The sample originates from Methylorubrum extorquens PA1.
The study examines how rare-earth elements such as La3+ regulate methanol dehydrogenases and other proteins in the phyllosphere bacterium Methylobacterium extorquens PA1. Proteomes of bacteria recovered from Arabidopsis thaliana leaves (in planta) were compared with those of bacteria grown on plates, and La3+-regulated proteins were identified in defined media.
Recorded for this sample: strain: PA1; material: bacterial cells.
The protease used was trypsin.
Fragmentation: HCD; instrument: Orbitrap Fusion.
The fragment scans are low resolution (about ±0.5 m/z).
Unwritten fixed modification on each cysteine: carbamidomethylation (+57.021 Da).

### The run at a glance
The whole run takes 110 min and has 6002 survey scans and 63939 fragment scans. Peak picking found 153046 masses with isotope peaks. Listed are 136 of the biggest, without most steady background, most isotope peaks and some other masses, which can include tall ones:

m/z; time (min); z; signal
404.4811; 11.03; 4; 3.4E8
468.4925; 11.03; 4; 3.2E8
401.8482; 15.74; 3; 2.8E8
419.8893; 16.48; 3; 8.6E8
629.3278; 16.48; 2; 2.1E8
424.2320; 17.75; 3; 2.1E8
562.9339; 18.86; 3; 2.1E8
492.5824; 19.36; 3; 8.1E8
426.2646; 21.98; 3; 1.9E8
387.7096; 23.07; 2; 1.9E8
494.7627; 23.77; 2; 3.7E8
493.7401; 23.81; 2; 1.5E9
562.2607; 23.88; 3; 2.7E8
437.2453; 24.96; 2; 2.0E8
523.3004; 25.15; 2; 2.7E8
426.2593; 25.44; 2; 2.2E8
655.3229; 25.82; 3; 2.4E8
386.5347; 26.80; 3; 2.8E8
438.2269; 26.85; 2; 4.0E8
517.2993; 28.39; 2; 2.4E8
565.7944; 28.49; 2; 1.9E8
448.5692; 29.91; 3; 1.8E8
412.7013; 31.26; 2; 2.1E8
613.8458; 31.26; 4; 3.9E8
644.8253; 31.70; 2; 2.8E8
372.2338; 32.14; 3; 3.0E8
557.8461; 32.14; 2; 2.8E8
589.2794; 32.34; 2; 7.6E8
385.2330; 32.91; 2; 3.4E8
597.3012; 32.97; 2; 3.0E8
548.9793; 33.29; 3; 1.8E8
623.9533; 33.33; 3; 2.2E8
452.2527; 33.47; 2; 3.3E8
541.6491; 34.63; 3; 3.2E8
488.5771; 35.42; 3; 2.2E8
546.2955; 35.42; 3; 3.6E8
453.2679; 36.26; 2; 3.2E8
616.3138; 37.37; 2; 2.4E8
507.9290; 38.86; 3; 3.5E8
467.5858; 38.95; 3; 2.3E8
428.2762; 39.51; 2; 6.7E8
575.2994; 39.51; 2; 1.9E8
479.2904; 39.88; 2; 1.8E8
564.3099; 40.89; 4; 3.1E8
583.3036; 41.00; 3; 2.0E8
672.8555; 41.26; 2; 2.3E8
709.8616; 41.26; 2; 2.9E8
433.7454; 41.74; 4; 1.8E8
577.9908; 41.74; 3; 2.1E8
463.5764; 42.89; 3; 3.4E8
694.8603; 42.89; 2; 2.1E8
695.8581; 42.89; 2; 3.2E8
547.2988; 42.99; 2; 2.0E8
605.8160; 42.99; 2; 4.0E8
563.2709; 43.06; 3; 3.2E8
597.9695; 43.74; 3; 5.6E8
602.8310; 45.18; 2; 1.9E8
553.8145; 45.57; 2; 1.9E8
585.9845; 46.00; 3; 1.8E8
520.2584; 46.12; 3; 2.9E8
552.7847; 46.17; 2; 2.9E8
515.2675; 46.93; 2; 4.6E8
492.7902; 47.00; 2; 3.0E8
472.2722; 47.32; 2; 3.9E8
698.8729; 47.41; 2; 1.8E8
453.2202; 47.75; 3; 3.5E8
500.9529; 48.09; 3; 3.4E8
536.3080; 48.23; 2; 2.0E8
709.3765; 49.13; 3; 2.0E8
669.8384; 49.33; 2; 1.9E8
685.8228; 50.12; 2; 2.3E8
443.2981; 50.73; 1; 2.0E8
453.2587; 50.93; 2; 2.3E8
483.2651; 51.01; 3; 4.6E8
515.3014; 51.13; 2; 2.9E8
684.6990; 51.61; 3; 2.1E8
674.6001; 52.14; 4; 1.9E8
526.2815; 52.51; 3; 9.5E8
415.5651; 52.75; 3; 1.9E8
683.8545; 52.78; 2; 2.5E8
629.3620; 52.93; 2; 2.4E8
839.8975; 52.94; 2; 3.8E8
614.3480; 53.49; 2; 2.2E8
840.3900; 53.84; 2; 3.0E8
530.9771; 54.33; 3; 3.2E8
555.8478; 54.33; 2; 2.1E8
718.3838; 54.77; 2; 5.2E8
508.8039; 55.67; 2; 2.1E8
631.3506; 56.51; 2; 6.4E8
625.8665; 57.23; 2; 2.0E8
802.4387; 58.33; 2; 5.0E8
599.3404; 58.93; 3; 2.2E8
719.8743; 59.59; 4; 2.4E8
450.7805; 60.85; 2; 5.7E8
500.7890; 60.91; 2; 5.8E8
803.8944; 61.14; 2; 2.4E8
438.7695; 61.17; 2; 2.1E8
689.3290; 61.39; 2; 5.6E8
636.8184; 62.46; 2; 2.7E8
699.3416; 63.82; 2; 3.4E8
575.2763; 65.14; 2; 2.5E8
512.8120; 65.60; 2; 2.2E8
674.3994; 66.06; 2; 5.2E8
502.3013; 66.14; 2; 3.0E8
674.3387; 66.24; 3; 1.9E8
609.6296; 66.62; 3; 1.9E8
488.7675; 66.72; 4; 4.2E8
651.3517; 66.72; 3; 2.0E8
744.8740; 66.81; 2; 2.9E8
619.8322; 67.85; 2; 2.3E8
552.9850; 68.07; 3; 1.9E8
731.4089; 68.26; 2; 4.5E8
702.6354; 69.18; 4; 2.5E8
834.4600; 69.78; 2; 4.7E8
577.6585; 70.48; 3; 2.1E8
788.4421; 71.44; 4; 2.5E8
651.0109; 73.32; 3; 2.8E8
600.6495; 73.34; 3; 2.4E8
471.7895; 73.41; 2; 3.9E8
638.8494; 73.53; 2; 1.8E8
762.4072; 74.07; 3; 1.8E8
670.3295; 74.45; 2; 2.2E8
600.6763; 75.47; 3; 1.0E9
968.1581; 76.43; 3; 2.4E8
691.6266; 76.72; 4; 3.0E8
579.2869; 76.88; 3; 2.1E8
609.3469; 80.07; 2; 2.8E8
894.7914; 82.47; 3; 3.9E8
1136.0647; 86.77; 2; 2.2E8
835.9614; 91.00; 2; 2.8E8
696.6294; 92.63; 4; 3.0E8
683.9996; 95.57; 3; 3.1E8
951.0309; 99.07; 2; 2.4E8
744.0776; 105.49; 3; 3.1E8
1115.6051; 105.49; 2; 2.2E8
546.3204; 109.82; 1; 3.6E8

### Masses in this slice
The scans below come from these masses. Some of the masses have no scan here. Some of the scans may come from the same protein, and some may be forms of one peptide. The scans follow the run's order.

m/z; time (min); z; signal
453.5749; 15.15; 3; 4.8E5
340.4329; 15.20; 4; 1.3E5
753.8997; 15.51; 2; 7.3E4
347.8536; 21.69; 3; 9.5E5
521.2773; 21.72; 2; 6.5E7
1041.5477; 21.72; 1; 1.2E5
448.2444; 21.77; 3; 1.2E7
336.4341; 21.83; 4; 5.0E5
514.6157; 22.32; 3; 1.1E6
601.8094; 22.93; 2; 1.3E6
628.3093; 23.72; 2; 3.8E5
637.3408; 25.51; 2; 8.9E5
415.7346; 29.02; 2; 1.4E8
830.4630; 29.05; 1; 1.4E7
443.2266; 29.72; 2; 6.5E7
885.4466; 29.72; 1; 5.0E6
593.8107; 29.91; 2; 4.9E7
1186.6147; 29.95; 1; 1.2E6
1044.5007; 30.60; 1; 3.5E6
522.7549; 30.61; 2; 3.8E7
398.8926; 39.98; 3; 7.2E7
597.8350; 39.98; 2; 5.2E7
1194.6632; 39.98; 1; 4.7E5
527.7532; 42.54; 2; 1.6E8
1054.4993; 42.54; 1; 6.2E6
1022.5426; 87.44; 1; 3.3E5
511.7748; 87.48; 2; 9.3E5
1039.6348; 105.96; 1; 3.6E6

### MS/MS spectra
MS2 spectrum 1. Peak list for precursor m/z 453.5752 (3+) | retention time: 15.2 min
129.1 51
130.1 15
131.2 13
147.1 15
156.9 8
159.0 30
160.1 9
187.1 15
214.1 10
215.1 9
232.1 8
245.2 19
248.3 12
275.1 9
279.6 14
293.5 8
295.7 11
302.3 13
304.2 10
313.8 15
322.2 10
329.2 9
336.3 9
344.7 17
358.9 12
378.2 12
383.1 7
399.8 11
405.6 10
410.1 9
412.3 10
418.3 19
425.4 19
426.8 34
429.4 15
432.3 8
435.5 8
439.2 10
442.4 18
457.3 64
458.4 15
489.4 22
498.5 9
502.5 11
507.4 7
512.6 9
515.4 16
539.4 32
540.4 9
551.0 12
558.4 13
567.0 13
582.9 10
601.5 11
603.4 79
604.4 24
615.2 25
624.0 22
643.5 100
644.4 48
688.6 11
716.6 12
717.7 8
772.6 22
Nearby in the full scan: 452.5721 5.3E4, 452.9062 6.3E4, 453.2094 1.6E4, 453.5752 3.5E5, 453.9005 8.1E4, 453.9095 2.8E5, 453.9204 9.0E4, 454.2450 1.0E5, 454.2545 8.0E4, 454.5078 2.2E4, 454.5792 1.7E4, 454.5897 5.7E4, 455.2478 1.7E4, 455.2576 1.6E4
Candidate sequences:
1. RM(ox)GQNIWGRPK, 99%
Protein: Small ribosomal subunit protein uS4 (rpsD, A9W966, Methylorubrum extorquens)
Labelled peaks:
129.1 51 a1 or y1-H2O
130.1 15 n/a
131.2 13 n/a
147.1 15 y1
156.9 8 n/a
159.0 30 immonium W
160.1 9 n/a
187.1 15 n/a
214.1 10 n/a
215.1 9 n/a
232.1 8 n/a
245.2 19 n/a
248.3 12 n/a
275.1 9 n/a
279.6 14 n/a
293.5 8 n/a
295.7 11 n/a
302.3 13 b5²⁺
304.2 10 b2
313.8 15 n/a
322.2 10 y5²⁺
329.2 9 n/a
336.3 9 n/a
344.7 17 n/a
358.9 12 b6²⁺
378.2 12 n/a
383.1 7 n/a
399.8 11 n/a
405.6 10 n/a
410.1 9 n/a
412.3 10 n/a
418.3 19 n/a
425.4 19 n/a
426.8 34 n/a
429.4 15 n/a
432.3 8 n/a
435.5 8 n/a
439.2 10 n/a
442.4 18 n/a
457.3 64 y4
458.4 15 y4 iso1
489.4 22 b4
498.5 9 n/a
502.5 11 n/a
507.4 7 n/a
512.6 9 n/a
515.4 16 n/a
539.4 32 n/a
540.4 9 n/a
551.0 12 n/a
558.4 13 b9²⁺
567.0 13 n/a
582.9 10 n/a
601.5 11 n/a
603.4 79 b5
604.4 24 b5 iso1
615.2 25 n/a
624.0 22 n/a
643.5 100 y5
644.4 48 y5 iso1
688.6 11 n/a
716.6 12 n/a
717.7 8 n/a
772.6 22 n/a

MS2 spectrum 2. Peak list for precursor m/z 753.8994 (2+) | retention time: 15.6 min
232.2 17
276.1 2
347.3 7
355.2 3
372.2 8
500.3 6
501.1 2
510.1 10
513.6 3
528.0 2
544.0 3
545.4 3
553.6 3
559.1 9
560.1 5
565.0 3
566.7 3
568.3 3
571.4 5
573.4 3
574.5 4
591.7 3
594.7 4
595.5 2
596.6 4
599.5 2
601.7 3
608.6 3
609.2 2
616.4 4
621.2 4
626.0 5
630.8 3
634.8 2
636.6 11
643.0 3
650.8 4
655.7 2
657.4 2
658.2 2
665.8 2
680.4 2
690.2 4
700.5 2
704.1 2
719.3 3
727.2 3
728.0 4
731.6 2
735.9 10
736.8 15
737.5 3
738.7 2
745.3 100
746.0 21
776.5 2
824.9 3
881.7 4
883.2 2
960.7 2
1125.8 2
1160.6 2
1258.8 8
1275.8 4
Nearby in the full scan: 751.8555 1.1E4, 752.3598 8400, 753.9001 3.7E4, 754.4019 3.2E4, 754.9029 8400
Candidate sequences:
1. QFVNHGHIKVN(deam)GR, 99%
Protein: Small ribosomal subunit protein uS4 (rpsD, A9W966, Methylorubrum extorquens)
Labelled peaks:
232.2 17 y2
276.1 2 n/a
347.3 7 n/a
355.2 3 n/a
372.2 8 n/a
500.3 6 n/a
501.1 2 n/a
510.1 10 y9²⁺
513.6 3 n/a
528.0 2 n/a
544.0 3 n/a
545.4 3 n/a
553.6 3 n/a
559.1 9 n/a
560.1 5 n/a
565.0 3 n/a
566.7 3 n/a
568.3 3 n/a
571.4 5 n/a
573.4 3 n/a
574.5 4 y5
591.7 3 n/a
594.7 4 n/a
595.5 2 n/a
596.6 4 n/a
599.5 2 n/a
601.7 3 n/a
608.6 3 n/a
609.2 2 n/a
616.4 4 n/a
621.2 4 n/a
626.0 5 n/a
630.8 3 n/a
634.8 2 n/a
636.6 11 n/a
643.0 3 n/a
650.8 4 n/a
655.7 2 n/a
657.4 2 n/a
658.2 2 n/a
665.8 2 n/a
680.4 2 n/a
690.2 4 n/a
700.5 2 n/a
704.1 2 n/a
719.3 3 n/a
727.2 3 n/a
728.0 4 n/a
731.6 2 n/a
735.9 10 n/a
736.8 15 n/a
737.5 3 n/a
738.7 2 n/a
745.3 100 parent-H2O²⁺
746.0 21 n/a
776.5 2 n/a
824.9 3 n/a
881.7 4 y8
883.2 2 n/a
960.7 2 n/a
1125.8 2 n/a
1160.6 2 b10
1258.8 8 b11-NH3
1275.8 4 b11

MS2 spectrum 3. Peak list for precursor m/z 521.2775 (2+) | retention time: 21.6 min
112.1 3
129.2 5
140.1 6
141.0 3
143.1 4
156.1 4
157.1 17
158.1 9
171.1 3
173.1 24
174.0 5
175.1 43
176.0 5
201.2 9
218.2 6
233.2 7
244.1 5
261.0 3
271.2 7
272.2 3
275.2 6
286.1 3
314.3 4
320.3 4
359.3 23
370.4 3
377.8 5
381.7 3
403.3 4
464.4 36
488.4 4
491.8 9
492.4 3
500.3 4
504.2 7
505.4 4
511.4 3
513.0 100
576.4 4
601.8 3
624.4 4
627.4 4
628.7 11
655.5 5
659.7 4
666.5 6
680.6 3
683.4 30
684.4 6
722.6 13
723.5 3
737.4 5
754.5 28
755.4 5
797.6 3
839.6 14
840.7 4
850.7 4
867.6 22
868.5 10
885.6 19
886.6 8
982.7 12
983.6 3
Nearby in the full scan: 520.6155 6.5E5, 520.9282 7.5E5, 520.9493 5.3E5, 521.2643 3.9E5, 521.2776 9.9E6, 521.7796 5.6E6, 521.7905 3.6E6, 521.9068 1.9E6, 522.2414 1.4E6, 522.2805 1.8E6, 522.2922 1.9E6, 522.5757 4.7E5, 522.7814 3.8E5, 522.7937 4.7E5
Candidate sequences:
1. RYYAEAIR, 99%
Protein: Small ribosomal subunit protein uS4 (rpsD, A9W966, Methylorubrum extorquens)
Labelled peaks:
112.1 3 n/a
129.2 5 a1
140.1 6 n/a
141.0 3 n/a
143.1 4 n/a
156.1 4 n/a
157.1 17 n/a
158.1 9 n/a
171.1 3 n/a
173.1 24 n/a
174.0 5 n/a
175.1 43 y1
176.0 5 n/a
201.2 9 n/a
218.2 6 n/a
233.2 7 n/a
244.1 5 n/a
261.0 3 n/a
271.2 7 n/a
272.2 3 n/a
275.2 6 n/a
286.1 3 n/a
314.3 4 n/a
320.3 4 b2
359.3 23 y3
370.4 3 n/a
377.8 5 n/a
381.7 3 n/a
403.3 4 n/a
464.4 36 n/a
488.4 4 y4
491.8 9 n/a
492.4 3 n/a
500.3 4 n/a
504.2 7 n/a
505.4 4 n/a
511.4 3 n/a
513.0 100 n/a
576.4 4 n/a
601.8 3 n/a
624.4 4 n/a
627.4 4 n/a
628.7 11 n/a
655.5 5 a5
659.7 4 n/a
666.5 6 b5-NH3
680.6 3 n/a
683.4 30 b5
684.4 6 b5 iso1
722.6 13 y6
723.5 3 y6 iso1
737.4 5 b6-NH3
754.5 28 b6
755.4 5 b6 iso1
797.6 3 n/a
839.6 14 a7
840.7 4 n/a
850.7 4 n/a
867.6 22 b7
868.5 10 n/a
885.6 19 y7
886.6 8 y7 iso1
982.7 12 n/a
983.6 3 n/a

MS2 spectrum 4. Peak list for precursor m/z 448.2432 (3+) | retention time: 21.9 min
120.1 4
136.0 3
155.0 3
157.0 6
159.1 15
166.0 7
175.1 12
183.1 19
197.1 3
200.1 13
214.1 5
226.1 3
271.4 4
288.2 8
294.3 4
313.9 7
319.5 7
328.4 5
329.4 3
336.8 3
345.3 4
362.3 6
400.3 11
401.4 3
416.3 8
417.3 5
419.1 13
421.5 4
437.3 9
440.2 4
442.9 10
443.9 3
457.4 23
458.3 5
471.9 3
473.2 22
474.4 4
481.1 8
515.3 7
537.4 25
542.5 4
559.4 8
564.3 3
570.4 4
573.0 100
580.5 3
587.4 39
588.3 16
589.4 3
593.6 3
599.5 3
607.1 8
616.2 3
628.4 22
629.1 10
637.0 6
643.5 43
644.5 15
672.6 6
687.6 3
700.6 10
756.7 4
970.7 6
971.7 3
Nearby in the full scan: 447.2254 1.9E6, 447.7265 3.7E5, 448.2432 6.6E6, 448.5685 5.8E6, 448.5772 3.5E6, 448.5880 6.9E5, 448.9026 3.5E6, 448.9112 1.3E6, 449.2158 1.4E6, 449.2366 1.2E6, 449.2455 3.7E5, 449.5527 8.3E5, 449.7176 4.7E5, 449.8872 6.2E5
Against scan 1, this peptide measures about 16.00 Da lighter. The peaks in common include that scan's y4 and y5. Shifted by that mass, divided by the ion's charge: that scan's b2 to 288.2, b4 to 473.2, b5 to 587.4, b5²⁺ to 294.3.
Candidate sequences:
1. RMGQNIWGRPK, 99%
Protein: Small ribosomal subunit protein uS4 (rpsD, A9W966, Methylorubrum extorquens)
Labelled peaks:
120.1 4 n/a
136.0 3 n/a
155.0 3 n/a
157.0 6 n/a
159.1 15 immonium W
166.0 7 n/a
175.1 12 n/a
183.1 19 n/a
197.1 3 n/a
200.1 13 n/a
214.1 5 n/a
226.1 3 n/a
271.4 4 n/a
288.2 8 b2
294.3 4 b5²⁺
313.9 7 n/a
319.5 7 n/a
328.4 5 n/a
329.4 3 n/a
336.8 3 n/a
345.3 4 b3
362.3 6 n/a
400.3 11 y3
401.4 3 y3 iso1
416.3 8 n/a
417.3 5 n/a
419.1 13 n/a
421.5 4 n/a
437.3 9 n/a
440.2 4 n/a
442.9 10 n/a
443.9 3 n/a
457.4 23 y4
458.3 5 y4 iso1
471.9 3 n/a
473.2 22 b4
474.4 4 b4 iso1
481.1 8 n/a
515.3 7 n/a
537.4 25 n/a
542.5 4 n/a
559.4 8 a5
564.3 3 n/a
570.4 4 n/a
573.0 100 n/a
580.5 3 n/a
587.4 39 b5
588.3 16 b5 iso1
589.4 3 n/a
593.6 3 n/a
599.5 3 n/a
607.1 8 n/a
616.2 3 n/a
628.4 22 n/a
629.1 10 n/a
637.0 6 n/a
643.5 43 y5
644.5 15 y5 iso1
672.6 6 n/a
687.6 3 n/a
700.6 10 b6
756.7 4 n/a
970.7 6 n/a
971.7 3 n/a

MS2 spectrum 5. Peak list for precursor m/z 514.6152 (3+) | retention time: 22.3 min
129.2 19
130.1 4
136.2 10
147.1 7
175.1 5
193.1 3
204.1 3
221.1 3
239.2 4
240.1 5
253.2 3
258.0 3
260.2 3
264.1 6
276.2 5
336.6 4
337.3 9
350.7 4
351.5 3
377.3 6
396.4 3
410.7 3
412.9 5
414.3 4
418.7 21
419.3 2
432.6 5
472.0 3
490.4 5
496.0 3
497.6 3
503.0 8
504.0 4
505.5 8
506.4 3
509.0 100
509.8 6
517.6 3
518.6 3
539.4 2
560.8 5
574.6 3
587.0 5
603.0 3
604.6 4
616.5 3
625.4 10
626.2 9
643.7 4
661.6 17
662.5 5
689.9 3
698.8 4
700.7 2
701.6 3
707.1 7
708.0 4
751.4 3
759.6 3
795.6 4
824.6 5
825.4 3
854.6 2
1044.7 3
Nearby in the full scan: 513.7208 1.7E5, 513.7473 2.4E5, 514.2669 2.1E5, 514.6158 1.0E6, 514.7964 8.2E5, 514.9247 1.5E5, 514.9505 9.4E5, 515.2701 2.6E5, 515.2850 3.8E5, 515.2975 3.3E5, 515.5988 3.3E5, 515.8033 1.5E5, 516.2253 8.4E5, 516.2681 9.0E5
Candidate sequences:
1. QKLKGYYGNITEK, 99%
Protein: Small ribosomal subunit protein uS4 (rpsD, A9W966, Methylorubrum extorquens)
Labelled peaks:
129.2 19 y1-H2O or b2²⁺
130.1 4 n/a
136.2 10 immonium Y
147.1 7 y1
175.1 5 n/a
193.1 3 n/a
204.1 3 n/a
221.1 3 n/a
239.2 4 b2-H2O
240.1 5 n/a
253.2 3 n/a
258.0 3 n/a
260.2 3 n/a
264.1 6 n/a
276.2 5 y2
336.6 4 n/a
337.3 9 n/a
350.7 4 n/a
351.5 3 n/a
377.3 6 y3
396.4 3 n/a
410.7 3 n/a
412.9 5 y7²⁺
414.3 4 n/a
418.7 21 n/a
419.3 2 n/a
432.6 5 n/a
472.0 3 n/a
490.4 5 y4
496.0 3 n/a
497.6 3 n/a
503.0 8 n/a
504.0 4 n/a
505.5 8 n/a
506.4 3 n/a
509.0 100 parent-H2O³⁺
509.8 6 n/a
517.6 3 n/a
518.6 3 n/a
539.4 2 n/a
560.8 5 n/a
574.6 3 n/a
587.0 5 y10²⁺
603.0 3 n/a
604.6 4 n/a
616.5 3 n/a
625.4 10 n/a
626.2 9 n/a
643.7 4 n/a
661.6 17 y6
662.5 5 y6 iso1
689.9 3 n/a
698.8 4 n/a
700.7 2 n/a
701.6 3 n/a
707.1 7 n/a
708.0 4 n/a
751.4 3 n/a
759.6 3 n/a
795.6 4 n/a
824.6 5 y7
825.4 3 y7 iso1
854.6 2 n/a
1044.7 3 y9

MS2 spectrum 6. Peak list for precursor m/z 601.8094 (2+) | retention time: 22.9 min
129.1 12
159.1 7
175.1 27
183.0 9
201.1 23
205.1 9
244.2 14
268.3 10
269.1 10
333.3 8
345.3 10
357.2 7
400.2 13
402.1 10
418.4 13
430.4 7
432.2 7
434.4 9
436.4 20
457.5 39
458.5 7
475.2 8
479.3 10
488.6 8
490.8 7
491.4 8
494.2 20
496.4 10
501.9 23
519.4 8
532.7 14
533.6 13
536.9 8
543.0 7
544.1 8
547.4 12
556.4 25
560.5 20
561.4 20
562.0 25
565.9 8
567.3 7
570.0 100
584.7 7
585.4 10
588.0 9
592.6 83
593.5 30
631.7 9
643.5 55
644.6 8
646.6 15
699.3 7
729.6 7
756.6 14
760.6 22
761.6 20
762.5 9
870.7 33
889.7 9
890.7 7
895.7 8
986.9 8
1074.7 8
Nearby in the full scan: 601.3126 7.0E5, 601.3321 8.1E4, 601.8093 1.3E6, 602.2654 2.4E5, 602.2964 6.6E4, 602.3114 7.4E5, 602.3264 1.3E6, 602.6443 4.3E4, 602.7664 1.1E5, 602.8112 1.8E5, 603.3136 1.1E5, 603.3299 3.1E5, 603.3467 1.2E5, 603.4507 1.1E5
Against scan 1, this peptide measures about 156.10 Da lighter. Recurring here: that scan's y4 and y5. Shifted by that mass: scan 1's b4 to 333.3 (b3 here).
Candidate sequences:
1. M(ox)GQNIWGRPK, 99%
Protein: Small ribosomal subunit protein uS4 (rpsD, A9W966, Methylorubrum extorquens)
Labelled peaks:
129.1 12 n/a
159.1 7 immonium W
175.1 27 n/a
183.0 9 n/a
201.1 23 n/a
205.1 9 b2
244.2 14 y2
268.3 10 n/a
269.1 10 n/a
333.3 8 b3
345.3 10 n/a
357.2 7 n/a
400.2 13 y3
402.1 10 n/a
418.4 13 n/a
430.4 7 b4-NH3
432.2 7 n/a
434.4 9 n/a
436.4 20 n/a
457.5 39 y4
458.5 7 y4 iso1
475.2 8 n/a
479.3 10 n/a
488.6 8 n/a
490.8 7 n/a
491.4 8 n/a
494.2 20 n/a
496.4 10 n/a
501.9 23 n/a
519.4 8 n/a
532.7 14 n/a
533.6 13 n/a
536.9 8 n/a
543.0 7 n/a
544.1 8 n/a
547.4 12 n/a
556.4 25 n/a
560.5 20 b5
561.4 20 n/a
562.0 25 n/a
565.9 8 n/a
567.3 7 n/a
570.0 100 n/a
584.7 7 n/a
585.4 10 n/a
588.0 9 n/a
592.6 83 parent-H2O²⁺
593.5 30 n/a
631.7 9 n/a
643.5 55 y5
644.6 8 y5 iso1
646.6 15 n/a
699.3 7 n/a
729.6 7 b6-NH3
756.6 14 y6
760.6 22 n/a
761.6 20 n/a
762.5 9 n/a
870.7 33 y7
889.7 9 n/a
890.7 7 n/a
895.7 8 n/a
986.9 8 n/a
1074.7 8 n/a

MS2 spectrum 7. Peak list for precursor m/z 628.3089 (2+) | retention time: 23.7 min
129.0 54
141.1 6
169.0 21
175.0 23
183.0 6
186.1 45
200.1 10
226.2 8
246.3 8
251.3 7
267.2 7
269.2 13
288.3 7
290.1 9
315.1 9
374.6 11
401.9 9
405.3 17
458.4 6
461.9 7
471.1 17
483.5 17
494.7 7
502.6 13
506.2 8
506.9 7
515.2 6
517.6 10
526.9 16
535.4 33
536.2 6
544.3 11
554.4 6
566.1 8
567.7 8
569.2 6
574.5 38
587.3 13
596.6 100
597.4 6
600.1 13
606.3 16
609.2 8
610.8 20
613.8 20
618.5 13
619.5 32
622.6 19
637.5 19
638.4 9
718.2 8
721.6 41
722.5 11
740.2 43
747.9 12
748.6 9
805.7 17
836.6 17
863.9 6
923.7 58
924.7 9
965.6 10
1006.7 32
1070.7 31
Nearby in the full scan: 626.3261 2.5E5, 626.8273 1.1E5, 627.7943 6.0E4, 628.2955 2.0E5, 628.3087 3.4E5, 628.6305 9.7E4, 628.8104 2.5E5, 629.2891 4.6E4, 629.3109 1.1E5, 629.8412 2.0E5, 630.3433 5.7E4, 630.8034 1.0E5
Candidate sequences:
1. GKM(ox)SDFGTQLR, 99%
Protein: Small ribosomal subunit protein uS4 (rpsD, A9W966, Methylorubrum extorquens)
Labelled peaks:
129.0 54 n/a
141.1 6 n/a
169.0 21 b2-NH3
175.0 23 y1
183.0 6 n/a
186.1 45 b2
200.1 10 n/a
226.2 8 n/a
246.3 8 n/a
251.3 7 n/a
267.2 7 n/a
269.2 13 n/a
288.3 7 y2
290.1 9 n/a
315.1 9 b3-H2O
374.6 11 n/a
401.9 9 n/a
405.3 17 n/a
458.4 6 n/a
461.9 7 n/a
471.1 17 n/a
483.5 17 n/a
494.7 7 n/a
502.6 13 n/a
506.2 8 n/a
506.9 7 n/a
515.2 6 n/a
517.6 10 y4
526.9 16 n/a
535.4 33 b5
536.2 6 b5 iso1
544.3 11 n/a
554.4 6 n/a
566.1 8 n/a
567.7 8 n/a
569.2 6 n/a
574.5 38 y5
587.3 13 n/a
596.6 100 n/a
597.4 6 n/a
600.1 13 y10²⁺
606.3 16 n/a
609.2 8 n/a
610.8 20 n/a
613.8 20 n/a
618.5 13 n/a
619.5 32 parent-H2O²⁺
622.6 19 n/a
637.5 19 n/a
638.4 9 n/a
718.2 8 n/a
721.6 41 y6
722.5 11 y6 iso1
740.2 43 n/a
747.9 12 n/a
748.6 9 n/a
805.7 17 n/a
836.6 17 y7
863.9 6 n/a
923.7 58 y8
924.7 9 y8 iso1
965.6 10 n/a
1006.7 32 n/a
1070.7 31 y9

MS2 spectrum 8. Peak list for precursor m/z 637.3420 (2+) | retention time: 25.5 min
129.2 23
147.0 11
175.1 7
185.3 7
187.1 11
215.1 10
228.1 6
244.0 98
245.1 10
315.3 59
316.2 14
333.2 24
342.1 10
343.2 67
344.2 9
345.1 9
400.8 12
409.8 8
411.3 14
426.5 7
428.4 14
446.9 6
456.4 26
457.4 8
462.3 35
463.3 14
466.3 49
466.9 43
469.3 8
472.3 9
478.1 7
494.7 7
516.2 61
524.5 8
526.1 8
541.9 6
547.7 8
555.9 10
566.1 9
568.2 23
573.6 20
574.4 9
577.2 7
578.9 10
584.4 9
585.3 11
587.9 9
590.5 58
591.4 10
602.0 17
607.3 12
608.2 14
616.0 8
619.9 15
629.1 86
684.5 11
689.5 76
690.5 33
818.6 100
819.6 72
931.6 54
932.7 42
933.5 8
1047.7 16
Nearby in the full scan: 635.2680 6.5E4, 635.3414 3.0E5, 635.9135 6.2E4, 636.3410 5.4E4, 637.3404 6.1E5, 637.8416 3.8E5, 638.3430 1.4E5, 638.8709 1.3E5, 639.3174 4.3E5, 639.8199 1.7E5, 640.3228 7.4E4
Candidate sequences:
1. AGDVIEVKEASR, 99%
Protein: Small ribosomal subunit protein uS4 (rpsD, A9W966, Methylorubrum extorquens)
Labelled peaks:
129.2 23 b2
147.0 11 n/a
175.1 7 y1
185.3 7 n/a
187.1 11 n/a
215.1 10 n/a
228.1 6 n/a
244.0 98 n/a
245.1 10 n/a
315.3 59 a4 or y3-H2O
316.2 14 n/a
333.2 24 y3
342.1 10 n/a
343.2 67 b4
344.2 9 n/a
345.1 9 n/a
400.8 12 n/a
409.8 8 y7²⁺
411.3 14 n/a
426.5 7 n/a
428.4 14 a5
446.9 6 n/a
456.4 26 b5
457.4 8 b5 iso1
462.3 35 y4
463.3 14 y4 iso1
466.3 49 y8²⁺
466.9 43 n/a
469.3 8 n/a
472.3 9 n/a
478.1 7 n/a
494.7 7 n/a
516.2 61 y9²⁺
524.5 8 n/a
526.1 8 n/a
541.9 6 n/a
547.7 8 n/a
555.9 10 n/a
566.1 9 n/a
568.2 23 n/a
573.6 20 y10²⁺
574.4 9 n/a
577.2 7 n/a
578.9 10 n/a
584.4 9 n/a
585.3 11 b6
587.9 9 n/a
590.5 58 y5
591.4 10 y5 iso1
602.0 17 y11²⁺
607.3 12 n/a
608.2 14 n/a
616.0 8 n/a
619.9 15 n/a
629.1 86 n/a
684.5 11 b7
689.5 76 y6
690.5 33 y6 iso1
818.6 100 y7
819.6 72 n/a
931.6 54 y8
932.7 42 n/a
933.5 8 n/a
1047.7 16 n/a

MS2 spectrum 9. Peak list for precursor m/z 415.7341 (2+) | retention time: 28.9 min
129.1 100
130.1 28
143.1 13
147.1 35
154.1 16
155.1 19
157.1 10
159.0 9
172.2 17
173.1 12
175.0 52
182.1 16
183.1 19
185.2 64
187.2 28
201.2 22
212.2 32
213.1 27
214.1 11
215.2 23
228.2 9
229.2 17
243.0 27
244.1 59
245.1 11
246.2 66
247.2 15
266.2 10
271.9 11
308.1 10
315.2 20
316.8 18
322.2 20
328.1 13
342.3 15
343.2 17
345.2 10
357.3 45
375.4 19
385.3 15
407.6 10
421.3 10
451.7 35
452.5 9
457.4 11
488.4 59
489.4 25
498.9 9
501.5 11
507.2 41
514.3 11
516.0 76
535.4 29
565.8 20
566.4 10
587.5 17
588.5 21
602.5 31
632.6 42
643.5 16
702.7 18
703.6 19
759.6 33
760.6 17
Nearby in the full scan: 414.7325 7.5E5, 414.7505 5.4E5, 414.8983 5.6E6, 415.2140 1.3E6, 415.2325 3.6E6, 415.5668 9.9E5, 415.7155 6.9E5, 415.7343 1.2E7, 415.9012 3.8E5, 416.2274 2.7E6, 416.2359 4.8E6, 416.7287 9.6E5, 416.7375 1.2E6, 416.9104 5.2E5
Compared with scan 8, the neutral mass is about 443.22 Da lighter. Shared peaks include scan 8's b2 and b4. Moved by the same mass: scan 8's y5 to 147.1 (y1 here), y6 to 246.2 (y2 here), y7 to 375.4 (y3 here), y8 to 488.4 (y4 here).
Candidate sequences:
1. AGDVIEVK, 99%
Protein: Small ribosomal subunit protein uS4 (rpsD, A9W966, Methylorubrum extorquens)
Labelled peaks:
129.1 100 b2
130.1 28 n/a
143.1 13 n/a
147.1 35 y1
154.1 16 n/a
155.1 19 n/a
157.1 10 n/a
159.0 9 n/a
172.2 17 n/a
173.1 12 n/a
175.0 52 n/a
182.1 16 n/a
183.1 19 n/a
185.2 64 n/a
187.2 28 n/a
201.2 22 n/a
212.2 32 n/a
213.1 27 n/a
214.1 11 n/a
215.2 23 n/a
228.2 9 y2-H2O
229.2 17 y2-NH3
243.0 27 n/a
244.1 59 b3
245.1 11 n/a
246.2 66 y2
247.2 15 n/a
266.2 10 n/a
271.9 11 n/a
308.1 10 n/a
315.2 20 n/a
316.8 18 n/a
322.2 20 n/a
328.1 13 n/a
342.3 15 n/a
343.2 17 b4
345.2 10 n/a
357.3 45 n/a
375.4 19 y3
385.3 15 n/a
407.6 10 n/a
421.3 10 n/a
451.7 35 n/a
452.5 9 n/a
457.4 11 n/a
488.4 59 y4
489.4 25 y4 iso1
498.9 9 n/a
501.5 11 n/a
507.2 41 n/a
514.3 11 n/a
516.0 76 n/a
535.4 29 n/a
565.8 20 n/a
566.4 10 n/a
587.5 17 y5
588.5 21 n/a
602.5 31 n/a
632.6 42 n/a
643.5 16 n/a
702.7 18 n/a
703.6 19 n/a
759.6 33 y7
760.6 17 y7 iso1

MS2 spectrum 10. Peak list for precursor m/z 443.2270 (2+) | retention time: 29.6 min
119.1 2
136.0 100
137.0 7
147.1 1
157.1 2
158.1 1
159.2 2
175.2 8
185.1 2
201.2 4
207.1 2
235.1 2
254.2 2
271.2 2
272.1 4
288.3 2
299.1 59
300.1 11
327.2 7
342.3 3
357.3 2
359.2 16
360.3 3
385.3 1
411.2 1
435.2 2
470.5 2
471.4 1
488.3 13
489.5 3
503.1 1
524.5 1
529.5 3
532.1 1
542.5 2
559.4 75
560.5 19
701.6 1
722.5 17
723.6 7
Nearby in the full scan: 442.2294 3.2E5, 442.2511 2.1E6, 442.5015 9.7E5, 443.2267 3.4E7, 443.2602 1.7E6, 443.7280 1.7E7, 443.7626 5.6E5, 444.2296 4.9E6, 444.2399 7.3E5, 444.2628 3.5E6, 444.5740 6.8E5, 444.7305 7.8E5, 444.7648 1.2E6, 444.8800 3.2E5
Against scan 3, the neutral mass is about 156.10 Da lighter. Shared peaks include scan 3's y1, y3, y4 and y6.
Candidate sequences:
1. YYAEAIR, 99%
Protein: Small ribosomal subunit protein uS4 (rpsD, A9W966, Methylorubrum extorquens)
Labelled peaks:
119.1 2 n/a
136.0 100 n/a
137.0 7 n/a
147.1 1 n/a
157.1 2 y1-H2O
158.1 1 n/a
159.2 2 n/a
175.2 8 y1
185.1 2 n/a
201.2 4 n/a
207.1 2 n/a
235.1 2 n/a
254.2 2 n/a
271.2 2 n/a
272.1 4 n/a
288.3 2 y2
299.1 59 a2
300.1 11 n/a
327.2 7 b2
342.3 3 y3-NH3
357.3 2 n/a
359.2 16 y3
360.3 3 y3 iso1
385.3 1 n/a
411.2 1 n/a
435.2 2 n/a
470.5 2 n/a
471.4 1 n/a
488.3 13 y4
489.5 3 y4 iso1
503.1 1 n/a
524.5 1 n/a
529.5 3 n/a
532.1 1 n/a
542.5 2 y5-NH3
559.4 75 y5
560.5 19 y5 iso1
701.6 1 n/a
722.5 17 y6
723.6 7 y6 iso1

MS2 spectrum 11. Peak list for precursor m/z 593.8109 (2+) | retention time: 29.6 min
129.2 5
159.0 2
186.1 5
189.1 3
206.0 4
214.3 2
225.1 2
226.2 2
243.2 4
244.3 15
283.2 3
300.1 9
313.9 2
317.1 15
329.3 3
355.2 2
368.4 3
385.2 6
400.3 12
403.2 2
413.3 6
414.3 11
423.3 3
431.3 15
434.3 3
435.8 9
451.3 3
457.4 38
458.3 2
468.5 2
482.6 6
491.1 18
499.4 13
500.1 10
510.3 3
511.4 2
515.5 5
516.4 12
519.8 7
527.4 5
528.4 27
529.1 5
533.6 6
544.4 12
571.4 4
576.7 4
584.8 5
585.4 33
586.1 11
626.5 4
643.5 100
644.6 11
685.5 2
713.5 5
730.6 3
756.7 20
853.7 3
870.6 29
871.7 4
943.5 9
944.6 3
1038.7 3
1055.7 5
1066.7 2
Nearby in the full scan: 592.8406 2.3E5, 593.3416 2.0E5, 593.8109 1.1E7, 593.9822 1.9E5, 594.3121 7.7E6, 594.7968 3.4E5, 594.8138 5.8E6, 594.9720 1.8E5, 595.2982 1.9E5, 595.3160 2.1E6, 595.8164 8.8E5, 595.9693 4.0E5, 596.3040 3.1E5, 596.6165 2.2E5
Relative to scan 6, this peptide measures about 16.00 Da lighter. The peaks in common include scan 6's y2, y3, y4, y5, y6 and y7. Moved by the same mass: that scan's b2 to 189.1, b3 to 317.1, b5 to 544.4.
Candidate sequences:
1. MGQNIWGRPK, 99%
Protein: Small ribosomal subunit protein uS4 (rpsD, A9W966, Methylorubrum extorquens)
Labelled peaks:
129.2 5 y1-H2O
159.0 2 n/a
186.1 5 n/a
189.1 3 b2
206.0 4 n/a
214.3 2 n/a
225.1 2 n/a
226.2 2 n/a
243.2 4 n/a
244.3 15 y2
283.2 3 n/a
300.1 9 b3-NH3
313.9 2 n/a
317.1 15 b3
329.3 3 n/a
355.2 2 n/a
368.4 3 n/a
385.2 6 n/a
400.3 12 y3
403.2 2 a4
413.3 6 b4-H2O
414.3 11 b4-NH3
423.3 3 n/a
431.3 15 b4
434.3 3 n/a
435.8 9 y7²⁺
451.3 3 n/a
457.4 38 y4
458.3 2 y4 iso1
468.5 2 n/a
482.6 6 n/a
491.1 18 n/a
499.4 13 n/a
500.1 10 n/a
510.3 3 n/a
511.4 2 n/a
515.5 5 n/a
516.4 12 a5
519.8 7 n/a
527.4 5 b5-NH3
528.4 27 y9²⁺
529.1 5 n/a
533.6 6 n/a
544.4 12 b5
571.4 4 n/a
576.7 4 n/a
584.8 5 n/a
585.4 33 n/a
586.1 11 n/a
626.5 4 y5-NH3
643.5 100 y5
644.6 11 y5 iso1
685.5 2 n/a
713.5 5 b6-NH3
730.6 3 n/a
756.7 20 y6
853.7 3 n/a
870.6 29 y7
871.7 4 y7 iso1
943.5 9 b8
944.6 3 b8 iso1
1038.7 3 y9-NH3
1055.7 5 y9
1066.7 2 n/a

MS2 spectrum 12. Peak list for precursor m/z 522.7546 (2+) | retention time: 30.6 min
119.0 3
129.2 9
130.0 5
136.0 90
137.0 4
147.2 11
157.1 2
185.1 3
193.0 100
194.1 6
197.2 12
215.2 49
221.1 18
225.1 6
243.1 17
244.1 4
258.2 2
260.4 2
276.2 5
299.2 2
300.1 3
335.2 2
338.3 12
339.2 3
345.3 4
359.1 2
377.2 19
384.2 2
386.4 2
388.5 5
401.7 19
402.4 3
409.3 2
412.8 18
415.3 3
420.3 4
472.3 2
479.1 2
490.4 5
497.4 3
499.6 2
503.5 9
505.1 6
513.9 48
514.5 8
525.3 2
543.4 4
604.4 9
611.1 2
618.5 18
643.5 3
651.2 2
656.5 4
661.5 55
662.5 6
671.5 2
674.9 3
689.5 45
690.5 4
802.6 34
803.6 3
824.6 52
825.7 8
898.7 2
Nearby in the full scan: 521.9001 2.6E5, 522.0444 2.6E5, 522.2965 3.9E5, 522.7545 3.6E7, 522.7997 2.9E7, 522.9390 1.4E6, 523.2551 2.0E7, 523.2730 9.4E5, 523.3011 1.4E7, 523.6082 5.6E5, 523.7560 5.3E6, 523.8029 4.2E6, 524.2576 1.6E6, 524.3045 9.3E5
Relative to scan 5, the neutral mass is about 497.33 Da lighter. Recurring here: that scan's y1, y2, y3, y4, y6, y7 and y7²⁺.
Candidate sequences:
1. GYYGNITEK, 99%
Protein: Small ribosomal subunit protein uS4 (rpsD, A9W966, Methylorubrum extorquens)
Labelled peaks:
119.0 3 n/a
129.2 9 y1-H2O
130.0 5 n/a
136.0 90 immonium Y
137.0 4 n/a
147.2 11 y1
157.1 2 n/a
185.1 3 n/a
193.0 100 a2
194.1 6 n/a
197.2 12 n/a
215.2 49 n/a
221.1 18 b2
225.1 6 n/a
243.1 17 n/a
244.1 4 n/a
258.2 2 y2-H2O
260.4 2 n/a
276.2 5 y2
299.2 2 n/a
300.1 3 n/a
335.2 2 n/a
338.3 12 n/a
339.2 3 n/a
345.3 4 n/a
359.1 2 n/a
377.2 19 y3
384.2 2 b3
386.4 2 n/a
388.5 5 n/a
401.7 19 n/a
402.4 3 n/a
409.3 2 n/a
412.8 18 y7²⁺
415.3 3 n/a
420.3 4 n/a
472.3 2 y4-H2O
479.1 2 n/a
490.4 5 y4
497.4 3 n/a
499.6 2 n/a
503.5 9 n/a
505.1 6 n/a
513.9 48 parent-H2O²⁺
514.5 8 n/a
525.3 2 n/a
543.4 4 n/a
604.4 9 y5
611.1 2 n/a
618.5 18 n/a
643.5 3 n/a
651.2 2 n/a
656.5 4 n/a
661.5 55 y6
662.5 6 y6 iso1
671.5 2 n/a
674.9 3 n/a
689.5 45 n/a
690.5 4 n/a
802.6 34 n/a
803.6 3 n/a
824.6 52 y7
825.7 8 y7 iso1
898.7 2 n/a

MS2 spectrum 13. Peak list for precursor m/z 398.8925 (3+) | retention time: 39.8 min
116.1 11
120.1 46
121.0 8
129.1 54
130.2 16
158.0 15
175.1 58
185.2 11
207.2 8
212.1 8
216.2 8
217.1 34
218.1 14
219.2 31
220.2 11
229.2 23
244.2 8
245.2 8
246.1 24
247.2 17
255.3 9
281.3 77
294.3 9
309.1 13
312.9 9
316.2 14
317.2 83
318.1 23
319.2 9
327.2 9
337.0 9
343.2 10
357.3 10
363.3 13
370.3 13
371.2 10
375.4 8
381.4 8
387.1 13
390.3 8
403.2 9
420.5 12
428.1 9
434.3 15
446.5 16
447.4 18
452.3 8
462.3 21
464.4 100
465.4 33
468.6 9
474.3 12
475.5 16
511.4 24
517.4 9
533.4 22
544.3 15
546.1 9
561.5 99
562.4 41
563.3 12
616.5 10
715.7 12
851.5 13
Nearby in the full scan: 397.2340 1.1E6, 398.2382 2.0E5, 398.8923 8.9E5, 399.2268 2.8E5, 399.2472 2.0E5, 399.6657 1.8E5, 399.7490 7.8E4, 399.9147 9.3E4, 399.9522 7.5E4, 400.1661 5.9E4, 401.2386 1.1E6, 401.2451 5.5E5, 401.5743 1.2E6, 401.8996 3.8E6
Candidate sequences:
1. SKFVATPFAAR, 99%
Protein: Small ribosomal subunit protein uS4 (rpsD, A9W966, Methylorubrum extorquens)
Labelled peaks:
116.1 11 n/a
120.1 46 immonium F
121.0 8 n/a
129.1 54 n/a
130.2 16 n/a
158.0 15 n/a
175.1 58 y1
185.2 11 n/a
207.2 8 n/a
212.1 8 n/a
216.2 8 b2
217.1 34 n/a
218.1 14 n/a
219.2 31 n/a
220.2 11 n/a
229.2 23 y2-NH3
244.2 8 n/a
245.2 8 n/a
246.1 24 y2
247.2 17 n/a
255.3 9 n/a
281.3 77 y5²⁺
294.3 9 n/a
309.1 13 n/a
312.9 9 n/a
316.2 14 n/a
317.2 83 y3
318.1 23 n/a
319.2 9 n/a
327.2 9 n/a
337.0 9 n/a
343.2 10 n/a
357.3 10 n/a
363.3 13 b3
370.3 13 n/a
371.2 10 n/a
375.4 8 n/a
381.4 8 n/a
387.1 13 n/a
390.3 8 n/a
403.2 9 n/a
420.5 12 n/a
428.1 9 n/a
434.3 15 n/a
446.5 16 n/a
447.4 18 n/a
452.3 8 n/a
462.3 21 b4
464.4 100 y4
465.4 33 y4 iso1
468.6 9 n/a
474.3 12 n/a
475.5 16 b9²⁺
511.4 24 n/a
517.4 9 n/a
533.4 22 b5
544.3 15 n/a
546.1 9 n/a
561.5 99 y5
562.4 41 y5 iso1
563.3 12 n/a
616.5 10 n/a
715.7 12 n/a
851.5 13 n/a

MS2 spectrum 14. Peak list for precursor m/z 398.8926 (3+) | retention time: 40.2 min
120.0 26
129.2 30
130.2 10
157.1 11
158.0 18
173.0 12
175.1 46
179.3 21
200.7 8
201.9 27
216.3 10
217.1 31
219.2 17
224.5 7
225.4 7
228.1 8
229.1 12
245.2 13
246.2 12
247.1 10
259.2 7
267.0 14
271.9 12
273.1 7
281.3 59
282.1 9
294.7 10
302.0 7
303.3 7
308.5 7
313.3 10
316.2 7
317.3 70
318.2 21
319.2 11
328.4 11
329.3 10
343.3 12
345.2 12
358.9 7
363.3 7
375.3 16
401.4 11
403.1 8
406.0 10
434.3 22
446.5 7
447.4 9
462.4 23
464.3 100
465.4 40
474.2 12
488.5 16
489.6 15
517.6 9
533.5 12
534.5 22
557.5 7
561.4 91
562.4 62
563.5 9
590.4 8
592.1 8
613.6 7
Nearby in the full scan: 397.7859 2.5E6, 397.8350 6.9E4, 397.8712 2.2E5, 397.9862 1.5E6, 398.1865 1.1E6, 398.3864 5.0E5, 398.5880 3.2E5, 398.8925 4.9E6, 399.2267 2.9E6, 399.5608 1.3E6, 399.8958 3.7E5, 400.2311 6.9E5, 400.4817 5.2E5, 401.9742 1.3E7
Same precursor as scan 13 and at about the same time. Shared peaks include scan 13's b3, b4, b5, y1, y3, y4, y5 and y5²⁺.
Candidate sequences:
1. SKFVATPFAAR, 99%
Protein: Small ribosomal subunit protein uS4 (rpsD, A9W966, Methylorubrum extorquens)
Labelled peaks:
120.0 26 immonium F
129.2 30 n/a
130.2 10 n/a
157.1 11 n/a
158.0 18 n/a
173.0 12 n/a
175.1 46 y1
179.3 21 n/a
200.7 8 n/a
201.9 27 n/a
216.3 10 b2
217.1 31 n/a
219.2 17 n/a
224.5 7 n/a
225.4 7 n/a
228.1 8 n/a
229.1 12 n/a
245.2 13 n/a
246.2 12 n/a
247.1 10 n/a
259.2 7 n/a
267.0 14 n/a
271.9 12 n/a
273.1 7 n/a
281.3 59 y5²⁺
282.1 9 n/a
294.7 10 n/a
302.0 7 n/a
303.3 7 n/a
308.5 7 n/a
313.3 10 n/a
316.2 7 n/a
317.3 70 y3
318.2 21 n/a
319.2 11 n/a
328.4 11 n/a
329.3 10 n/a
343.3 12 n/a
345.2 12 n/a
358.9 7 n/a
363.3 7 b3
375.3 16 n/a
401.4 11 n/a
403.1 8 n/a
406.0 10 n/a
434.3 22 n/a
446.5 7 n/a
447.4 9 n/a
462.4 23 b4
464.3 100 y4
465.4 40 y4 iso1
474.2 12 n/a
488.5 16 n/a
489.6 15 n/a
517.6 9 n/a
533.5 12 b5
534.5 22 n/a
557.5 7 n/a
561.4 91 y5
562.4 62 n/a
563.5 9 n/a
590.4 8 n/a
592.1 8 n/a
613.6 7 n/a

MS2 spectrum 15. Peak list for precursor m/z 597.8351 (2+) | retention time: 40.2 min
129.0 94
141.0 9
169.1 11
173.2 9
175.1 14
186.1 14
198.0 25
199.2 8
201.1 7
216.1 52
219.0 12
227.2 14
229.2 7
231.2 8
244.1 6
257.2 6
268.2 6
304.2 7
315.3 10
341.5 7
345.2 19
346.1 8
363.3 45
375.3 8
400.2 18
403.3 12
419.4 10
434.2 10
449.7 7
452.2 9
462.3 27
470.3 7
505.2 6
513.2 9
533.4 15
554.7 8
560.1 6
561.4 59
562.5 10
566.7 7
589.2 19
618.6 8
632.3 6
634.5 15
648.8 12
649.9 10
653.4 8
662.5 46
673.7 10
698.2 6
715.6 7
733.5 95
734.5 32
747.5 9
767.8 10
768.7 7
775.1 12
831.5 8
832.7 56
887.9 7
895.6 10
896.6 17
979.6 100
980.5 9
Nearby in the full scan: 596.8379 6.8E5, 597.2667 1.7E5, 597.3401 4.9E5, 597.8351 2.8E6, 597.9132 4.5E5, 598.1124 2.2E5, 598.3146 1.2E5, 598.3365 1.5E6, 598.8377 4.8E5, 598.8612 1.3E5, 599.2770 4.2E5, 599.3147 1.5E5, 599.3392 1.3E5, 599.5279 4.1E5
The same neutral mass as scan 13, in a different charge state and at about the same time. Recurring here: that scan's b2, b3, b4, b5, y1 and y5.
Candidate sequences:
1. SKFVATPFAAR, 99%
Protein: Small ribosomal subunit protein uS4 (rpsD, A9W966, Methylorubrum extorquens)
Labelled peaks:
129.0 94 n/a
141.0 9 n/a
169.1 11 n/a
173.2 9 n/a
175.1 14 y1
186.1 14 n/a
198.0 25 b2-H2O
199.2 8 n/a
201.1 7 n/a
216.1 52 b2
219.0 12 n/a
227.2 14 n/a
229.2 7 y2-NH3
231.2 8 n/a
244.1 6 n/a
257.2 6 n/a
268.2 6 n/a
304.2 7 n/a
315.3 10 n/a
341.5 7 n/a
345.2 19 b3-H2O
346.1 8 n/a
363.3 45 b3
375.3 8 n/a
400.2 18 n/a
403.3 12 n/a
419.4 10 n/a
434.2 10 a4
449.7 7 n/a
452.2 9 n/a
462.3 27 b4
470.3 7 n/a
505.2 6 n/a
513.2 9 n/a
533.4 15 b5
554.7 8 n/a
560.1 6 n/a
561.4 59 y5
562.5 10 y5 iso1
566.7 7 n/a
589.2 19 parent-H2O²⁺
618.6 8 n/a
632.3 6 n/a
634.5 15 b6
648.8 12 n/a
649.9 10 n/a
653.4 8 n/a
662.5 46 y6
673.7 10 n/a
698.2 6 n/a
715.6 7 y7-H2O
733.5 95 y7
734.5 32 y7 iso1
747.5 9 n/a
767.8 10 n/a
768.7 7 n/a
775.1 12 n/a
831.5 8 n/a
832.7 56 y8
887.9 7 n/a
895.6 10 n/a
896.6 17 n/a
979.6 100 y9
980.5 9 y9 iso1

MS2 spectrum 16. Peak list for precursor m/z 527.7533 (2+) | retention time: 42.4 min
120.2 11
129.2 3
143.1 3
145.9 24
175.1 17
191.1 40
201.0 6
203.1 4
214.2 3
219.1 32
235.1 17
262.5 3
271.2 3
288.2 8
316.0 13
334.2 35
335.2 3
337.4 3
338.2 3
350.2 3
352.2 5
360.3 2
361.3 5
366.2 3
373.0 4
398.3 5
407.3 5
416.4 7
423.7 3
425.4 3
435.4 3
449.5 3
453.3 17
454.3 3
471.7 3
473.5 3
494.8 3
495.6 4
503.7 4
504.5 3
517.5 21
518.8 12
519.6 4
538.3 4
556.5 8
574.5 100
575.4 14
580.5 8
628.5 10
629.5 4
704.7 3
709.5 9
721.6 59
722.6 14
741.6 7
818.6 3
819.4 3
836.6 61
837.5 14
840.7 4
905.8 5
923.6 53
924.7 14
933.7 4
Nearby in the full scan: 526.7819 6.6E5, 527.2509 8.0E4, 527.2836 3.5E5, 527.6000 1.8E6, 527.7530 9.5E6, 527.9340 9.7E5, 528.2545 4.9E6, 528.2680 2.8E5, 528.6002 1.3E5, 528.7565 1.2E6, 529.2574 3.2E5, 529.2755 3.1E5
Against scan 7, this peptide measures about 201.11 Da lighter. Recurring here: scan 7's y1, y4, y5, y6, y7 and y8. Moved by the same mass: scan 7's b5 to 334.2 (b3 here).
Candidate sequences:
1. MSDFGTQLR, 99%
Protein: Small ribosomal subunit protein uS4 (rpsD, A9W966, Methylorubrum extorquens)
Labelled peaks:
120.2 11 immonium F
129.2 3 n/a
143.1 3 n/a
145.9 24 n/a
175.1 17 y1
191.1 40 a2
201.0 6 n/a
203.1 4 n/a
214.2 3 n/a
219.1 32 b2
235.1 17 n/a
262.5 3 n/a
271.2 3 n/a
288.2 8 n/a
316.0 13 n/a
334.2 35 b3
335.2 3 n/a
337.4 3 n/a
338.2 3 n/a
350.2 3 n/a
352.2 5 n/a
360.3 2 n/a
361.3 5 n/a
366.2 3 n/a
373.0 4 n/a
398.3 5 y3-H2O
407.3 5 n/a
416.4 7 y3
423.7 3 n/a
425.4 3 n/a
435.4 3 n/a
449.5 3 n/a
453.3 17 a4 or y8-H2O²⁺
454.3 3 n/a
471.7 3 n/a
473.5 3 n/a
494.8 3 n/a
495.6 4 n/a
503.7 4 n/a
504.5 3 n/a
517.5 21 y4
518.8 12 parent-H2O²⁺
519.6 4 n/a
538.3 4 b5
556.5 8 y5-H2O
574.5 100 y5
575.4 14 y5 iso1
580.5 8 n/a
628.5 10 n/a
629.5 4 n/a
704.7 3 n/a
709.5 9 n/a
721.6 59 y6
722.6 14 y6 iso1
741.6 7 n/a
818.6 3 y7-H2O
819.4 3 n/a
836.6 61 y7
837.5 14 y7 iso1
840.7 4 n/a
905.8 5 n/a
923.6 53 y8
924.7 14 y8 iso1
933.7 4 n/a

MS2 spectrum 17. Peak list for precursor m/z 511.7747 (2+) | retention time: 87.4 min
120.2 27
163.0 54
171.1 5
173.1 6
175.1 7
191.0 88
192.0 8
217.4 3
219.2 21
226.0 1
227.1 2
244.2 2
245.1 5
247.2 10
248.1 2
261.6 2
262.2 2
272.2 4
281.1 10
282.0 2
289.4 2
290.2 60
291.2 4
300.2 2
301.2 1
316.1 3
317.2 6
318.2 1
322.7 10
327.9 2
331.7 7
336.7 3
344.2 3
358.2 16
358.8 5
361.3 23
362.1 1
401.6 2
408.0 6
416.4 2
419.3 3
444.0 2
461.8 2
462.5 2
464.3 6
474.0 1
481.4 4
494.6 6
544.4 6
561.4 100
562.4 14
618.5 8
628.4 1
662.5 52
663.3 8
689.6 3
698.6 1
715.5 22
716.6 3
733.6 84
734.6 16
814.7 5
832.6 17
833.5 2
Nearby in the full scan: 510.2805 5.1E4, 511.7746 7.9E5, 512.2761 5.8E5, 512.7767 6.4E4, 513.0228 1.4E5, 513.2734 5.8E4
Against scan 15, the neutral mass is about 172.12 Da lighter. Recurring here: that scan's y1, y5, y6, y7 and y8. Moved by the same mass: that scan's b3 to 191.0 (b1 here), b4 to 290.2 (b2 here), b5 to 361.3 (b3 here).
Candidate sequences:
1. (carb)-FVATPFAAR, 85%
2. something unlisted, 15%
Protein: Small ribosomal subunit protein uS4 (rpsD, A9W966, Methylorubrum extorquens)
Labelled peaks:
120.2 27 immonium F
163.0 54 a1
171.1 5 n/a
173.1 6 n/a
175.1 7 y1
191.0 88 b1
192.0 8 n/a
217.4 3 n/a
219.2 21 n/a
226.0 1 n/a
227.1 2 n/a
244.2 2 n/a
245.1 5 n/a
247.2 10 n/a
248.1 2 n/a
261.6 2 n/a
262.2 2 n/a
272.2 4 b2-H2O
281.1 10 y5²⁺
282.0 2 n/a
289.4 2 n/a
290.2 60 b2
291.2 4 n/a
300.2 2 y3-NH3
301.2 1 n/a
316.1 3 n/a
317.2 6 y3
318.2 1 n/a
322.7 10 y6-H2O²⁺
327.9 2 n/a
331.7 7 y6²⁺
336.7 3 n/a
344.2 3 n/a
358.2 16 n/a
358.8 5 n/a
361.3 23 b3
362.1 1 b3 iso1
401.6 2 n/a
408.0 6 n/a
416.4 2 n/a
419.3 3 n/a
444.0 2 n/a
461.8 2 n/a
462.5 2 n/a
464.3 6 y4
474.0 1 n/a
481.4 4 n/a
494.6 6 n/a
544.4 6 y5-NH3
561.4 100 y5
562.4 14 y5 iso1
618.5 8 n/a
628.4 1 n/a
662.5 52 y6
663.3 8 y6 iso1
689.6 3 n/a
698.6 1 n/a
715.5 22 y7-H2O
716.6 3 y7-H2O iso1
733.6 84 y7
734.6 16 y7 iso1
814.7 5 n/a
832.6 17 y8
833.5 2 y8 iso1

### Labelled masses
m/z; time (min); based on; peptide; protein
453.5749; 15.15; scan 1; RM(ox)GQNIWGRPK; rpsD
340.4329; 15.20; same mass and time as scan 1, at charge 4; RM(ox)GQNIWGRPK; rpsD
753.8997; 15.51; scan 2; QFVNHGHIKVN(deam)GR; rpsD
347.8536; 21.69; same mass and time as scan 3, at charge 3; RYYAEAIR; rpsD
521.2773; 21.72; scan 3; RYYAEAIR; rpsD
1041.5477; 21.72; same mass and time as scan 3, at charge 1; RYYAEAIR; rpsD
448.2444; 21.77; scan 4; RMGQNIWGRPK; rpsD
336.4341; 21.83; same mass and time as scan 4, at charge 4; RMGQNIWGRPK; rpsD
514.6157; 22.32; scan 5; QKLKGYYGNITEK; rpsD
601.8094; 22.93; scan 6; M(ox)GQNIWGRPK; rpsD
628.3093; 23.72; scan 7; GKM(ox)SDFGTQLR; rpsD
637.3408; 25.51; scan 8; AGDVIEVKEASR; rpsD
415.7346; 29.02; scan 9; AGDVIEVK; rpsD
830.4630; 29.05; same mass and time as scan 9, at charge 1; AGDVIEVK; rpsD
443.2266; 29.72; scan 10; YYAEAIR; rpsD
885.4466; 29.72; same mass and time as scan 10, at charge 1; YYAEAIR; rpsD
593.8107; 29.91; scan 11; MGQNIWGRPK; rpsD
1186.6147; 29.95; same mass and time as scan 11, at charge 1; MGQNIWGRPK; rpsD
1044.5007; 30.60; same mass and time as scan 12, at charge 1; GYYGNITEK; rpsD
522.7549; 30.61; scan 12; GYYGNITEK; rpsD
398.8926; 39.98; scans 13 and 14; SKFVATPFAAR; rpsD
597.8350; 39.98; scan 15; SKFVATPFAAR; rpsD
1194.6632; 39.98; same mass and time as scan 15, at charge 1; SKFVATPFAAR; rpsD
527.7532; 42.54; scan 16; MSDFGTQLR; rpsD
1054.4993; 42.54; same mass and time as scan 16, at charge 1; MSDFGTQLR; rpsD
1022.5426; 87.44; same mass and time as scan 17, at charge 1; (carb)-FVATPFAAR; rpsD
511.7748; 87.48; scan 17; (carb)-FVATPFAAR; rpsD
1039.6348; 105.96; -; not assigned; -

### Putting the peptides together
- Scans 1, 2, 3, 4, 5, 6, 7, 8, 9, 10, 11, 12, 13, 14, 15, 16 and 17: 13 peptides of Small ribosomal subunit protein uS4 (rpsD, A9W966, Methylorubrum extorquens). These scans cover residues 14-24, 43-53, 56-68, 72-79, 103-126 and 137-148 of its 205 residues.